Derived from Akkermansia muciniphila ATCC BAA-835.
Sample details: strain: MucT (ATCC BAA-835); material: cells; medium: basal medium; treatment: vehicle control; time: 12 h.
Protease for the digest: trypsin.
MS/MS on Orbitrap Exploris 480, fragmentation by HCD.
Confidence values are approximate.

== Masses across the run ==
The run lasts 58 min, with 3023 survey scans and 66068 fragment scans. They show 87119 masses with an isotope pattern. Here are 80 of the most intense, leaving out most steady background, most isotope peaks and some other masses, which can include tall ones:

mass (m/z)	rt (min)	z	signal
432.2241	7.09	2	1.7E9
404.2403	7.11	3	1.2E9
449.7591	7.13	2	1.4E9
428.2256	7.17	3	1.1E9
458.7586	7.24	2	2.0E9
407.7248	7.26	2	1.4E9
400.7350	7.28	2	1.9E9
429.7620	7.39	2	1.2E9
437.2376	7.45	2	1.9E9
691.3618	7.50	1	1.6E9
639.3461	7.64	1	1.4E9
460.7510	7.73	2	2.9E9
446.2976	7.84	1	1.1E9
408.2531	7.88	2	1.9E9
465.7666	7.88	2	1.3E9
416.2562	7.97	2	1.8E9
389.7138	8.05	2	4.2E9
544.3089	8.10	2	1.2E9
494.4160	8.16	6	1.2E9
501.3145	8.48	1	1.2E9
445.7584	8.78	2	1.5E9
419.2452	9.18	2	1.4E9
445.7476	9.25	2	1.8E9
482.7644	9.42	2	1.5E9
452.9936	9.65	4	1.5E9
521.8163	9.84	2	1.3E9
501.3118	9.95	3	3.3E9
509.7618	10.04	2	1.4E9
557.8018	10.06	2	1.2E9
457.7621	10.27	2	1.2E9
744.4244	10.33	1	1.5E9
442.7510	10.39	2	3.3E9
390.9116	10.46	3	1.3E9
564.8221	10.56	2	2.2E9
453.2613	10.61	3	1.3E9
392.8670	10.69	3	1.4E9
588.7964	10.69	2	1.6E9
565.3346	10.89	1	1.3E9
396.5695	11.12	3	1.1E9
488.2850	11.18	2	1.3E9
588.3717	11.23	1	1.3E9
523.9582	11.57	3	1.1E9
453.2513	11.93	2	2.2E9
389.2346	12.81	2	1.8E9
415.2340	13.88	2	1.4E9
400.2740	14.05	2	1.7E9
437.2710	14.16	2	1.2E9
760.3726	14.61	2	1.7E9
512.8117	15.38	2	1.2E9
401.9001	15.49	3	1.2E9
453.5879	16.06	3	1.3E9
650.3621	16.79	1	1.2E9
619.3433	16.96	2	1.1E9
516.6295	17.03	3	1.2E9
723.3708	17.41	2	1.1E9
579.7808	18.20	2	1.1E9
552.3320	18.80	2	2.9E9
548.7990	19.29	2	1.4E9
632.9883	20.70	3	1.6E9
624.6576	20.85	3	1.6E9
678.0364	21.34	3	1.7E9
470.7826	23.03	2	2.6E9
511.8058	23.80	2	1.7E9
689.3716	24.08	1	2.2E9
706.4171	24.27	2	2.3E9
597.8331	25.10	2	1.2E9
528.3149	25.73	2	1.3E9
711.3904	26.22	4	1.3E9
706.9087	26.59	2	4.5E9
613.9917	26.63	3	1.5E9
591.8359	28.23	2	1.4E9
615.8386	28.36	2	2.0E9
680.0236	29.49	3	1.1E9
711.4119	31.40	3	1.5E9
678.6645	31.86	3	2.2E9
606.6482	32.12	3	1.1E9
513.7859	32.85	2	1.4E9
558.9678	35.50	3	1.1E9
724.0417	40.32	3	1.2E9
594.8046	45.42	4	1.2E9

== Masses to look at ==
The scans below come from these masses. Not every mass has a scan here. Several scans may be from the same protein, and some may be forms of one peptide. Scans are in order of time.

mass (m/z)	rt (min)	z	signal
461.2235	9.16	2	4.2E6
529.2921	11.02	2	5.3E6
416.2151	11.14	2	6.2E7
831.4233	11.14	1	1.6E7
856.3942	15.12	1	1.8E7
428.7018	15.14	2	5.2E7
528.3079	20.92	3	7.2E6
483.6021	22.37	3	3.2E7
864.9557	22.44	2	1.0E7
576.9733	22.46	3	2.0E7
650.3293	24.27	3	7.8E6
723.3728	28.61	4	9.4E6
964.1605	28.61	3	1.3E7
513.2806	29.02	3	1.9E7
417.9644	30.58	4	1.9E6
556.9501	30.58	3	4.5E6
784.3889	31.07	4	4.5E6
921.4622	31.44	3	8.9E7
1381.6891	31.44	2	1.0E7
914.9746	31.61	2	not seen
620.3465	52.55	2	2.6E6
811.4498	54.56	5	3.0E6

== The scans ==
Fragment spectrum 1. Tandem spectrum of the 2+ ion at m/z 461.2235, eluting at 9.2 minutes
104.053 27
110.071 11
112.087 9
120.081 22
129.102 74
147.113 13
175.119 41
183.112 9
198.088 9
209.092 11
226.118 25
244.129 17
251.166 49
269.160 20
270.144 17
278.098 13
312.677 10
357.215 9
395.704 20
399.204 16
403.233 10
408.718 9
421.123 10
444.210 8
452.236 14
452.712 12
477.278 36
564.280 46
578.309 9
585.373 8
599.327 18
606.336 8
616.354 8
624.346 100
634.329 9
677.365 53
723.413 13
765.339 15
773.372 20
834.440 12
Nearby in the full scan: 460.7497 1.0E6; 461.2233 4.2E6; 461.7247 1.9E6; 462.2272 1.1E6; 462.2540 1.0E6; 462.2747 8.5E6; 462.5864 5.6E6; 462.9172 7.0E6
Possible peptides:
  MC(pam)DIGRR, 90%
Assigned peaks: y1 +R (175.119), y4++ +IGR (251.166), y5 +D (616.354), y6++ +C(pam) (395.704), b3 +MC(pam)D (421.123), y5-NH3 (599.327), y6-NH3 (773.372), a2 (278.098), precursor-NH3++ (452.712), immonium M (104.053), immonium R-NH3 (112.087)

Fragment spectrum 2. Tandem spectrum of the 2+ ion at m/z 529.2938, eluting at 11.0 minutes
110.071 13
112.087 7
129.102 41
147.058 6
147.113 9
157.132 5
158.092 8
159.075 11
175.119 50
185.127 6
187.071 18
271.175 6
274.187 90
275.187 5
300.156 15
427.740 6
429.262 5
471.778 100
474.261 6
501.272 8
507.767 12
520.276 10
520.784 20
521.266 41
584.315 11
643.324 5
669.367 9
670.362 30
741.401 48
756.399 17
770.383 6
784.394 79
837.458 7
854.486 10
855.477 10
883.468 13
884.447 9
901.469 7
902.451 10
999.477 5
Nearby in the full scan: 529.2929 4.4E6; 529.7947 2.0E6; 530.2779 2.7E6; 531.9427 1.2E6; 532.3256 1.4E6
Possible peptides:
  DALAGRAEVR, 99%
Assigned peaks: y1 +R (175.119), y2 +V (274.187), y9++ (471.778), b2 +DA (187.071), b3 +L (300.156), b6 +AGR (584.315), b8 +AE (784.394), b9 +V (883.468), y1-NH3 (158.092), y6-NH3 (670.362), y7-NH3 (741.401), y8-NH3 (854.486), a2 (159.075), a8 (756.399), internal AL-CO (157.132), internal AL (185.127), immonium R-NH3 (112.087)

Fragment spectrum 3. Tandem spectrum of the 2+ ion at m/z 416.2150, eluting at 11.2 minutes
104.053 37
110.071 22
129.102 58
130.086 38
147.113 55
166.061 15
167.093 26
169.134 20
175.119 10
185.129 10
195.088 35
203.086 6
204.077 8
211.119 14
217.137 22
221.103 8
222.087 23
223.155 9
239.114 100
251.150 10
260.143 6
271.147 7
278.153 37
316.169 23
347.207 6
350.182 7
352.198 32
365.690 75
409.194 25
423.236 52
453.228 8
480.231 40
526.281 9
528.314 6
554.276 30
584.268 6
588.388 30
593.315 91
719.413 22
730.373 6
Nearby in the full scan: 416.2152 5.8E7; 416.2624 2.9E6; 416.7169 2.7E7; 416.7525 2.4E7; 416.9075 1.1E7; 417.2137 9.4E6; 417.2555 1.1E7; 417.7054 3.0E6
Possible peptides:
  THIAMMK, 99%
Assigned peaks: y1 +K (147.113), y2 +M (278.153), y3 +M (409.194), y4 +A (480.231), y5 +I (593.315), y6 +H (730.373), y6++ (365.690), b2 +TH (239.114), b3 +I (352.198), b4 +A (423.236), b5 +M (554.276), y1-H2O (129.102), y1-NH3 (130.086), y2-H2O (260.143), b2-H2O (221.103), a2 (211.119), a5 (526.281), internal IA (185.129), internal AM (203.086), internal HI-CO (223.155), internal HI (251.150), internal IAM (316.169), internal HIAM (453.228), immonium M (104.053), immonium H (110.071)

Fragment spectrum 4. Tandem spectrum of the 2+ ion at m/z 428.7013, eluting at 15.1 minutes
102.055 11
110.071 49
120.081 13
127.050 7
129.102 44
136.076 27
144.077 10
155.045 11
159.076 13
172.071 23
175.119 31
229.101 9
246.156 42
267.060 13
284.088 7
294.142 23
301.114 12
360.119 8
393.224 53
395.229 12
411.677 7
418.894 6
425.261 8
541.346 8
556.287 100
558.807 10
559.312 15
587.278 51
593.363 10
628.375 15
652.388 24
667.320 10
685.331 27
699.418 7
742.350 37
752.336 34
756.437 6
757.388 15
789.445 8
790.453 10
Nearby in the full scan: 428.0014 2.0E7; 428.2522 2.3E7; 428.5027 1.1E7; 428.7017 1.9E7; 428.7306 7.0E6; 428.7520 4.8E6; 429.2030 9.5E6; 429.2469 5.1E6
Possible peptides:
  NGEYFAR, 99%
Assigned peaks: y1 +R (175.119), y2 +A (246.156), y3 +F (393.224), y4 +Y (556.287), y5 +E (685.331), y6 +G (742.350), b2 +NG (172.071), b3 +E (301.114), y5-H2O (667.320), b2-NH3 (155.045), b3-NH3 (284.088), a2 (144.077), immonium E (102.055), immonium F (120.081), immonium Y (136.076)

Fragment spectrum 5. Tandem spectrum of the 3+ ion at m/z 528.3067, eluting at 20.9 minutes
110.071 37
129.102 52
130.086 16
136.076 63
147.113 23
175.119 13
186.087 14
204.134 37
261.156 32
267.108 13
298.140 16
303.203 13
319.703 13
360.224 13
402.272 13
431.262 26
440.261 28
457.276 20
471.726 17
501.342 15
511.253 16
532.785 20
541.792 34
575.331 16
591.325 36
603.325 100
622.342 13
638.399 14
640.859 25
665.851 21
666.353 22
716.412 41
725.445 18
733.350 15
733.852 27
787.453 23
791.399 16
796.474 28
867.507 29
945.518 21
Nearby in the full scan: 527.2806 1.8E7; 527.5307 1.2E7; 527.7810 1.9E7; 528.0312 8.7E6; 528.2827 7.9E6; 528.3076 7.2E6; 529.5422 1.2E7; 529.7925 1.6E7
Possible peptides:
  RVPSYLAASHVVVGK, 99%
Assigned peaks: y1 +K (147.113), y2 +G (204.134), y3 +V (303.203), y4 +V (402.272), y5 +V (501.342), y6 +H (638.399), y6++ (319.703), y8 +AS (796.474), y9 +A (867.507), b4 (440.261), b5 +Y (603.325), b6 +L (716.412), b7 +A (787.453), b9 +AS (945.518), b10++ +H (541.792), b11++ +V (591.325), b12++ +V (640.859), y1-H2O (129.102), y1-NH3 (130.086), b10-H2O++ (532.785), a5 (575.331), immonium H (110.071), immonium Y (136.076)

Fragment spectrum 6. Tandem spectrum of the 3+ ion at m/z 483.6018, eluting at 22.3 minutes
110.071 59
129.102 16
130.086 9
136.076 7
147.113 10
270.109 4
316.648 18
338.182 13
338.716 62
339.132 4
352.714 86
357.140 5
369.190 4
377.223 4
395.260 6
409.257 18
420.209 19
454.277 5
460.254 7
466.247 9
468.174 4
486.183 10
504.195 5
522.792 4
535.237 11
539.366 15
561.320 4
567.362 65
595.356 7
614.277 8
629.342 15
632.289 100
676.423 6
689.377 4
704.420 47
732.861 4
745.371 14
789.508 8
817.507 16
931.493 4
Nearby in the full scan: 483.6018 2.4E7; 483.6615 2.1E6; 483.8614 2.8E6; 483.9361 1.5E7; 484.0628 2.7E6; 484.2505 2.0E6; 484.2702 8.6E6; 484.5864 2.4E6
Possible peptides:
  PRLSIHLPDGSEK, 99%
Assigned peaks: y1 +K (147.113), y4 +GSE (420.209), y5 +D (535.237), y6 +P (632.289), y6++ (316.648), y7 +L (745.371), b4 (454.277), b5 +I (567.362), b6 +H (704.420), b6++ (352.714), b7 +L (817.507), b7++ (409.257), y1-H2O (129.102), y1-NH3 (130.086), y6-H2O (614.277), a5 (539.366), a6 (676.423), a7 (789.508), internal PDG (270.109), internal SIH (338.182), internal PDGS (357.140), internal PDGSE (486.183), immonium H (110.071)

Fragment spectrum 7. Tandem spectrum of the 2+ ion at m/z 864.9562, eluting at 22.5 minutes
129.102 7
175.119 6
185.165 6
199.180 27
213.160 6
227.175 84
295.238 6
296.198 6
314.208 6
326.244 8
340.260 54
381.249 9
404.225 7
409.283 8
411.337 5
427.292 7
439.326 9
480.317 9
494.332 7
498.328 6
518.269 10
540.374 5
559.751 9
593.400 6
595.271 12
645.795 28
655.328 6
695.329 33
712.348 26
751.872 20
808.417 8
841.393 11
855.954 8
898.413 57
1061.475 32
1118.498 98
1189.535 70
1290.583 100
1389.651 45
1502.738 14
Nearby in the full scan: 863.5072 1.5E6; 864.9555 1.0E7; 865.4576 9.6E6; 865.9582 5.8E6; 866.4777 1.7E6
Possible peptides:
  ILIVTAGYGEGHNSAAR, 99%
Assigned peaks: y1 +R (175.119), y4 +SAA (404.225), y5 +N (518.269), y6 +H (655.328), y7 +G (712.348), y8 +E (841.393), y9 +G (898.413), y10 +Y (1061.475), y11 +G (1118.498), y11++ (559.751), y12 +A (1189.535), y12++ (595.271), y13 +T (1290.583), y13++ (645.795), y14 +V (1389.651), y14++ (695.329), y15 +I (1502.738), y15++ (751.872), y16++ +L (808.417), b2 +IL (227.175), b3 +I (340.260), b4 +V (439.326), b5 +T (540.374), b6-H2O (593.400), a2 (199.180), precursor-H2O++ (855.954), internal IV-CO (185.165), internal IV (213.160), internal IVT-H2O (296.198), internal IVT (314.208), internal LIV (326.244), internal LIVT (427.292)

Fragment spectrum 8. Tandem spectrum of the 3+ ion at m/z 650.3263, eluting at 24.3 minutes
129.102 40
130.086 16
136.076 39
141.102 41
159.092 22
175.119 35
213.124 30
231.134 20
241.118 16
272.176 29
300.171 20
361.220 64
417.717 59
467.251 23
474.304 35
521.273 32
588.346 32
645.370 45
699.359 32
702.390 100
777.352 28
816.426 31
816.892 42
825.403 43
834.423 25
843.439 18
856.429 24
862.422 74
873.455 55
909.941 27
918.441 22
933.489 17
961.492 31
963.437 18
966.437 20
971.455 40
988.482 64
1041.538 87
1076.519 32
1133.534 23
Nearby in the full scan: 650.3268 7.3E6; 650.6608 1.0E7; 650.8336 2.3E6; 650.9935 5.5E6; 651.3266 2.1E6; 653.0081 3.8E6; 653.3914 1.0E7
Possible peptides:
  LWNREYVDGNGGNISVR, 99%
Assigned peaks: y1 +R (175.119), y3 +SV (361.220), y4 +I (474.304), y5 +N (588.346), y6 +G (645.370), y7 +G (702.390), y8 +N (816.426), y9 +G (873.455), y10 +D (988.482), y15++ (825.403), y16++ +W (918.441), b2 +LW (300.171), b5 +NRE (699.359), b6 +Y (862.422), b7 +V (961.492), b8 +D (1076.519), b9 +G (1133.534), y9-NH3 (856.429), y10-NH3 (971.455), y15-NH3++ (816.892), a2 (272.176), a6 (834.423), a7 (933.489), immonium Y (136.076), immonium W (159.092)

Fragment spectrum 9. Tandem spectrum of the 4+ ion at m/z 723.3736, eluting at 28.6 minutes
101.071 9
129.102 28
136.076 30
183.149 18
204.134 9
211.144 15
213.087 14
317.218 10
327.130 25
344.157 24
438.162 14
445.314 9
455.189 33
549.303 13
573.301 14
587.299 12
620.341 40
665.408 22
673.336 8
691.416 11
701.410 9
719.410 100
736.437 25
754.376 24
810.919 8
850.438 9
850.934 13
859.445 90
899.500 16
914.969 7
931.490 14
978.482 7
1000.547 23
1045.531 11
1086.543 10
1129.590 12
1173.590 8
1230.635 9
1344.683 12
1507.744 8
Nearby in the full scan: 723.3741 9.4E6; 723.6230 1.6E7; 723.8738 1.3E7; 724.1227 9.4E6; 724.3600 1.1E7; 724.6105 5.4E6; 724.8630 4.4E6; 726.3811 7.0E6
Possible peptides:
  KSIGYAVPDNQPLYNTETYAGYKLGK, 99%
Assigned peaks: y2 +GK (204.134), y3 +L (317.218), y4 +K (445.314), y7 +AGY (736.437), y8 +Y (899.500), y9 +T (1000.547), y10 +E (1129.590), y11 +T (1230.635), y12 +N (1344.683), y13 +Y (1507.744), y13++ (754.376), y14++ +L (810.919), y15++ +P (859.445), y15+++ (573.301), y19++ (1086.543), b5 (549.303), b6 +A (620.341), b7 +V (719.410), b9 +PD (931.490), b10 +N (1045.531), b11 +Q (1173.590), b11++ (587.299), y1-H2O (129.102), y15-H2O++ (850.438), y15-NH3++ (850.934), y16-NH3++ (914.969), a7 (691.416), internal PL-CO (183.149), internal PL (211.144), internal PD (213.087), internal PDN (327.130), internal PDNQ (455.189), immonium Q (101.071), immonium Y (136.076)

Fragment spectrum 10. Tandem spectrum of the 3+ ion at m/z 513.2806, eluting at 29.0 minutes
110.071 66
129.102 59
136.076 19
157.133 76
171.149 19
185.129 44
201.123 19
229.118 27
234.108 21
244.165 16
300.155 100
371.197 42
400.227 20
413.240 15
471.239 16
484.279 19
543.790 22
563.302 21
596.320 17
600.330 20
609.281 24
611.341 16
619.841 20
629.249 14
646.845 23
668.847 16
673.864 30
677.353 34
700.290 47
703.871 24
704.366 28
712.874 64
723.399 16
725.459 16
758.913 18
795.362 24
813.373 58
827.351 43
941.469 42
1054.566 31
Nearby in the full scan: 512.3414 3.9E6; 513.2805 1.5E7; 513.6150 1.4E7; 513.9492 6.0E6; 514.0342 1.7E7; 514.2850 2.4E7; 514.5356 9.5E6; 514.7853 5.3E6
Possible peptides:
  IADLALKLAEEHTN, 99%
Assigned peaks: y2 +TN (234.108), y5 +EEH (629.249), y6 +A (700.290), y7 +L (813.373), y8 +K (941.469), y8++ (471.239), y10++ +AL (563.302), y11++ +L (619.841), y12++ +D (677.353), y13++ +A (712.874), b2 +IA (185.129), b3 +D (300.155), b4 +L (413.240), b5 +A (484.279), b7 +LK (725.459), y7-H2O (795.362), y12-NH3++ (668.847), y13-H2O++ (703.871), y13-NH3++ (704.366), a2 (157.133), internal DL-CO (201.123), internal DL (229.118), immonium H (110.071)

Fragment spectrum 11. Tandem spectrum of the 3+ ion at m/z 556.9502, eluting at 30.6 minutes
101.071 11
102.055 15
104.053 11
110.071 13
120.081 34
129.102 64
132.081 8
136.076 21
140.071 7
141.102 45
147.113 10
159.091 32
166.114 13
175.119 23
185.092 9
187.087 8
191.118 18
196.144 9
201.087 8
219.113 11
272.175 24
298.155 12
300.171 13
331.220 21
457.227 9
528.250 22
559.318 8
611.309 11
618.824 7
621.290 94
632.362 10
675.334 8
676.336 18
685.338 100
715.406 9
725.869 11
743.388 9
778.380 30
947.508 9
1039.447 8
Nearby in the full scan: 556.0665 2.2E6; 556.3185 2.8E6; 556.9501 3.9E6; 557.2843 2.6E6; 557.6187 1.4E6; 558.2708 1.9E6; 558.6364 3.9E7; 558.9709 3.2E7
Possible peptides:
  LWKWMYEVSDRR, 99%
Assigned peaks: y1 +R (175.119), y2 +R (331.220), y2++ (166.114), y8++ (528.250), y9++ +W (621.290), y10++ +K (685.338), y10+++ (457.227), y11++ +W (778.380), b2 +LW (300.171), y10-H2O++ (676.336), a2 (272.175), immonium E (102.055), immonium M (104.053), immonium Y (136.076), immonium W (159.091)

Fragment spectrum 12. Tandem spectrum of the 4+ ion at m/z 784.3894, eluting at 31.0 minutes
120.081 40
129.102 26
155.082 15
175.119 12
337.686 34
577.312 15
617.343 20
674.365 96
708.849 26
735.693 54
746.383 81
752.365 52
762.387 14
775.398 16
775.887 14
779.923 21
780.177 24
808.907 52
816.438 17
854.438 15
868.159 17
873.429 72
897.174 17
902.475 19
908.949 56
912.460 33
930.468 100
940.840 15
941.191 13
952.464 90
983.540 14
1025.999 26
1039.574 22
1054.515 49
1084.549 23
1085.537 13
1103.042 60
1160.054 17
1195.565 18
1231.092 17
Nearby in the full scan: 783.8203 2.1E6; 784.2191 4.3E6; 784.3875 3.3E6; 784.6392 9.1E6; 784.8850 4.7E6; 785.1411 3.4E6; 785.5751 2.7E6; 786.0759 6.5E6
Possible peptides:
  LRFAEEPSPGFSAELSGREEEAAPSIAMR, 99%
Assigned peaks: y1 +R (175.119), y5 (577.312), y6 +P (674.365), y6++ (337.686), y8 +AA (816.438), y13++ (708.849), y14++ +S (752.365), y15++ +L (808.907), y16++ +E (873.429), y17++ +A (908.949), y18++ +S (952.464), y19++ +F (1025.999), y20++ +G (1054.515), y21++ +P (1103.042), y21+++ (735.693), b5 (617.343), b6 +E (746.383), b8 +PS (930.468), b10 +PG (1084.549), b21++ (1160.054), b22++ +A (1195.565), b23++ +A (1231.092), b8-H2O (912.460), a8 (902.475), internal PG (155.082), immonium F (120.081)

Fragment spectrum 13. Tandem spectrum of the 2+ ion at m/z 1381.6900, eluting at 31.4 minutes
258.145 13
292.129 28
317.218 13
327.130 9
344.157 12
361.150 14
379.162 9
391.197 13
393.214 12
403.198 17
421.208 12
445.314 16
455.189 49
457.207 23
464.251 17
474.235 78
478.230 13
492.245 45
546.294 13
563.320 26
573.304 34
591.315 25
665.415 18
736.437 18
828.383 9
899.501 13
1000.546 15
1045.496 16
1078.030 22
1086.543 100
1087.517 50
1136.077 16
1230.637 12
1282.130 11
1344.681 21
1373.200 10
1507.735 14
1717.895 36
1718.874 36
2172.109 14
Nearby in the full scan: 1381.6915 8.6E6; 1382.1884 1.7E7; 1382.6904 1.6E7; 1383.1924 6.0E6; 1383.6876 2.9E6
Against scan 9, the neutral mass is about 128.10 Da lighter. Shared peaks include that scan's y4, y7, y8, y9, y11, y12, y13 and y19++. Moved by the same mass: that scan's b5 to 421.208 (b4 here), b6 to 492.245 (b5 here), b7 to 591.315 (b6 here), b11 to 1045.496 (b10 here).
Possible peptides:
  SIGYAVPDNQPLYNTETYAGYKLGK, 99%
Assigned peaks: y3 +LGK (317.218), y4 +K (445.314), y7 +AGY (736.437), y8 +Y (899.501), y9 +T (1000.546), y11 +TE (1230.637), y12 +N (1344.681), y13 +Y (1507.735), y15 +PL (1717.895), y19++ (1086.543), y20++ +V (1136.077), b3 +SIG (258.145), b4 +Y (421.208), b5 +A (492.245), b6 +V (591.315), b10 (1045.496), y19-NH3++ (1078.030), b4-H2O (403.198), b5-H2O (474.235), b6-H2O (573.304), a4 (393.214), a5 (464.251), a6 (563.320), internal GYA (292.129), internal PDN (327.130), internal YNT-H2O (361.150), internal YNT (379.162), internal LYN (391.197), internal PDNQ (455.189)

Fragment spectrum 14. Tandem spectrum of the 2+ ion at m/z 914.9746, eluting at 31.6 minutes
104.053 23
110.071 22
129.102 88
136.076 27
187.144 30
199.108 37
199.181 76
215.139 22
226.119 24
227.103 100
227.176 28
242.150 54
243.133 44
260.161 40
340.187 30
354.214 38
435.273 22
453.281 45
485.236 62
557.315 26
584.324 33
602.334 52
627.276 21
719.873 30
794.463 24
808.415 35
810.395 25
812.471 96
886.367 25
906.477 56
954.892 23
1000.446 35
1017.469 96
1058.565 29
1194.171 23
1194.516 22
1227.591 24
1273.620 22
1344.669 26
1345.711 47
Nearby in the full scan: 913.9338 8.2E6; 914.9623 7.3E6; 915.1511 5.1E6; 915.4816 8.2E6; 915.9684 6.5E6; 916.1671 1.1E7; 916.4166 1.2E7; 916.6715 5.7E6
Possible peptides:
  AALKSMPLPQTENGMQL, 90%
Assigned peaks: y2 +QL (260.161), y9 (1017.469), b6 (602.334), b8 +PL (812.471), b14++ (719.873), y2-H2O (242.150), y2-NH3 (243.133), y9-NH3 (1000.446), b5-H2O (453.281), b6-H2O (584.324), b8-H2O (794.463), internal PQTENG (627.276), immonium M (104.053)

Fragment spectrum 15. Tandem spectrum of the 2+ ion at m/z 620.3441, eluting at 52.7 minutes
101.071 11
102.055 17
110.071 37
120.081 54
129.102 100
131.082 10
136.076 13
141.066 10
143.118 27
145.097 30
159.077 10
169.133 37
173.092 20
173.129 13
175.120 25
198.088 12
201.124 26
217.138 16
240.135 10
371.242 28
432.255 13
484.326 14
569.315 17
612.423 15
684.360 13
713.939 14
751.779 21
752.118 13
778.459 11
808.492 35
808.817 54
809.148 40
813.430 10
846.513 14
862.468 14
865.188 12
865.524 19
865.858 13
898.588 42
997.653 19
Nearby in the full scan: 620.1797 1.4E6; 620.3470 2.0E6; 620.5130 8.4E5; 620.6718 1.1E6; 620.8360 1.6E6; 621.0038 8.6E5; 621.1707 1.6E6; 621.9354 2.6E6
Possible peptides: unassigned

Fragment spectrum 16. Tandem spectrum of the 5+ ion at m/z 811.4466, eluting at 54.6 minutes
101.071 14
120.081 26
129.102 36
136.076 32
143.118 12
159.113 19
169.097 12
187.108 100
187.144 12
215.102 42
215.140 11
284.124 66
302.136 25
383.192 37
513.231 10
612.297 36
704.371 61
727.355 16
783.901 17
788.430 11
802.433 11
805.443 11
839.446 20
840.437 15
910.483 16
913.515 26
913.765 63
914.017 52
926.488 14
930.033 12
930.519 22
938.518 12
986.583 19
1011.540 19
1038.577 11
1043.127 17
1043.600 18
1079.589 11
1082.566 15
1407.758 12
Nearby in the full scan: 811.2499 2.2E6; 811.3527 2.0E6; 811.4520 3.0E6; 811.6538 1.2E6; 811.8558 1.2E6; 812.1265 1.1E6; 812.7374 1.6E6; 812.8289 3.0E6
Possible peptides:
  DVSVPSEQAVPKTPGEKILAVLLLIQDQATANAHAAEVK picked at isotope +2, 50%
  DVSVPSEQ(deam)AVPKTPGEKILAVLLLIQDQATANAHAAEVK picked at isotope +1, 35%
Assigned peaks (best match): y8 (839.446), y9 +A (910.483), y10 +T (1011.540), y11 +A (1082.566), y14++ +QDQ (727.355), y15++ +I (783.901), y16++ +L (840.437), y20++ (1038.577), b2 +DV (215.102), b3 +S (302.136), y1-H2O (129.102), b3-H2O (284.124), b4-H2O (383.192), a2 (187.108), internal PSEQA (513.231), internal PSEQAV (612.297), immonium Q (101.071)

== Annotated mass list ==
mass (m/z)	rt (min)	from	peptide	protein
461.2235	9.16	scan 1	MC(pam)DIGRR	Class II aldolase/adducin family protein (B2UN36)
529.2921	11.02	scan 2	DALAGRAEVR	Monogalactosyldiacylglycerol synthase (B2UQS0)
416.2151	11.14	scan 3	THIAMMK	Class II aldolase/adducin family protein (B2UN36)
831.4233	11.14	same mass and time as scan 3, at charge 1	THIAMMK	Class II aldolase/adducin family protein (B2UN36)
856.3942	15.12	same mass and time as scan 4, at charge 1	NGEYFAR	FHA domain containing protein (B2UQ28)
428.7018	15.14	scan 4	NGEYFAR	FHA domain containing protein (B2UQ28)
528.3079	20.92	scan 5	RVPSYLAASHVVVGK	Monogalactosyldiacylglycerol synthase (B2UQS0)
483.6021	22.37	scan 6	PRLSIHLPDGSEK	FHA domain containing protein (B2UQ28)
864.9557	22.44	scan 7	ILIVTAGYGEGHNSAAR	Monogalactosyldiacylglycerol synthase (B2UQS0)
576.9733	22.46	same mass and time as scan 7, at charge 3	ILIVTAGYGEGHNSAAR	Monogalactosyldiacylglycerol synthase (B2UQS0)
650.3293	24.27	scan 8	LWNREYVDGNGGNISVR	Class II aldolase/adducin family protein (B2UN36)
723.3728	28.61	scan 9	KSIGYAVPDNQPLYNTETYAGYKLGK	Class II aldolase/adducin family protein (B2UN36)
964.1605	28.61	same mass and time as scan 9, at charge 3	KSIGYAVPDNQPLYNTETYAGYKLGK	Class II aldolase/adducin family protein (B2UN36)
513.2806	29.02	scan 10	IADLALKLAEEHTN	Monogalactosyldiacylglycerol synthase (B2UQS0)
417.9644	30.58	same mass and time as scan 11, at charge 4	LWKWMYEVSDRR	Monogalactosyldiacylglycerol synthase (B2UQS0)
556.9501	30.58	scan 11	LWKWMYEVSDRR	Monogalactosyldiacylglycerol synthase (B2UQS0)
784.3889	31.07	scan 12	LRFAEEPSPGFSAELSGREEEAAPSIAMR	FHA domain containing protein (B2UQ28)
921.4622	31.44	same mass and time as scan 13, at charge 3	SIGYAVPDNQPLYNTETYAGYKLGK	Class II aldolase/adducin family protein (B2UN36)
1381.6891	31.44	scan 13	SIGYAVPDNQPLYNTETYAGYKLGK	Class II aldolase/adducin family protein (B2UN36)
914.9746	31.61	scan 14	AALKSMPLPQTENGMQL	FHA domain containing protein (B2UQ28)
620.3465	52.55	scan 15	unlabelled	-
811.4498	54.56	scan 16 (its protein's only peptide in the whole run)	DVSVPSEQAVPKTPGEKILAVLLLIQDQATANAHAAEVK picked at isotope +2 (uncertain)	Lipoprotein (B2URF7) (rests on one peptide)

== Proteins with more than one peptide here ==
- Scans 1, 3, 8, 9 and 13: 5 peptides of Class II aldolase/adducin family protein (Amuc_1829, B2UN36). These scans cover residues 45-68, 113-119 and 243-268 of its 271 residues.
- Scans 2, 5, 7, 10 and 11: 5 peptides of Monogalactosyldiacylglycerol synthase (Amuc_0973, B2UQS0). These scans cover residues 9-25, 29-38, 68-79, 266-280 and 362-375 of its 375 residues.
- Scans 4, 6, 12 and 14: 4 peptides of FHA domain containing protein (Amuc_0726, B2UQ28). These scans cover residues 2-14, 21-27, 94-122 and 182-198 of its 198 residues.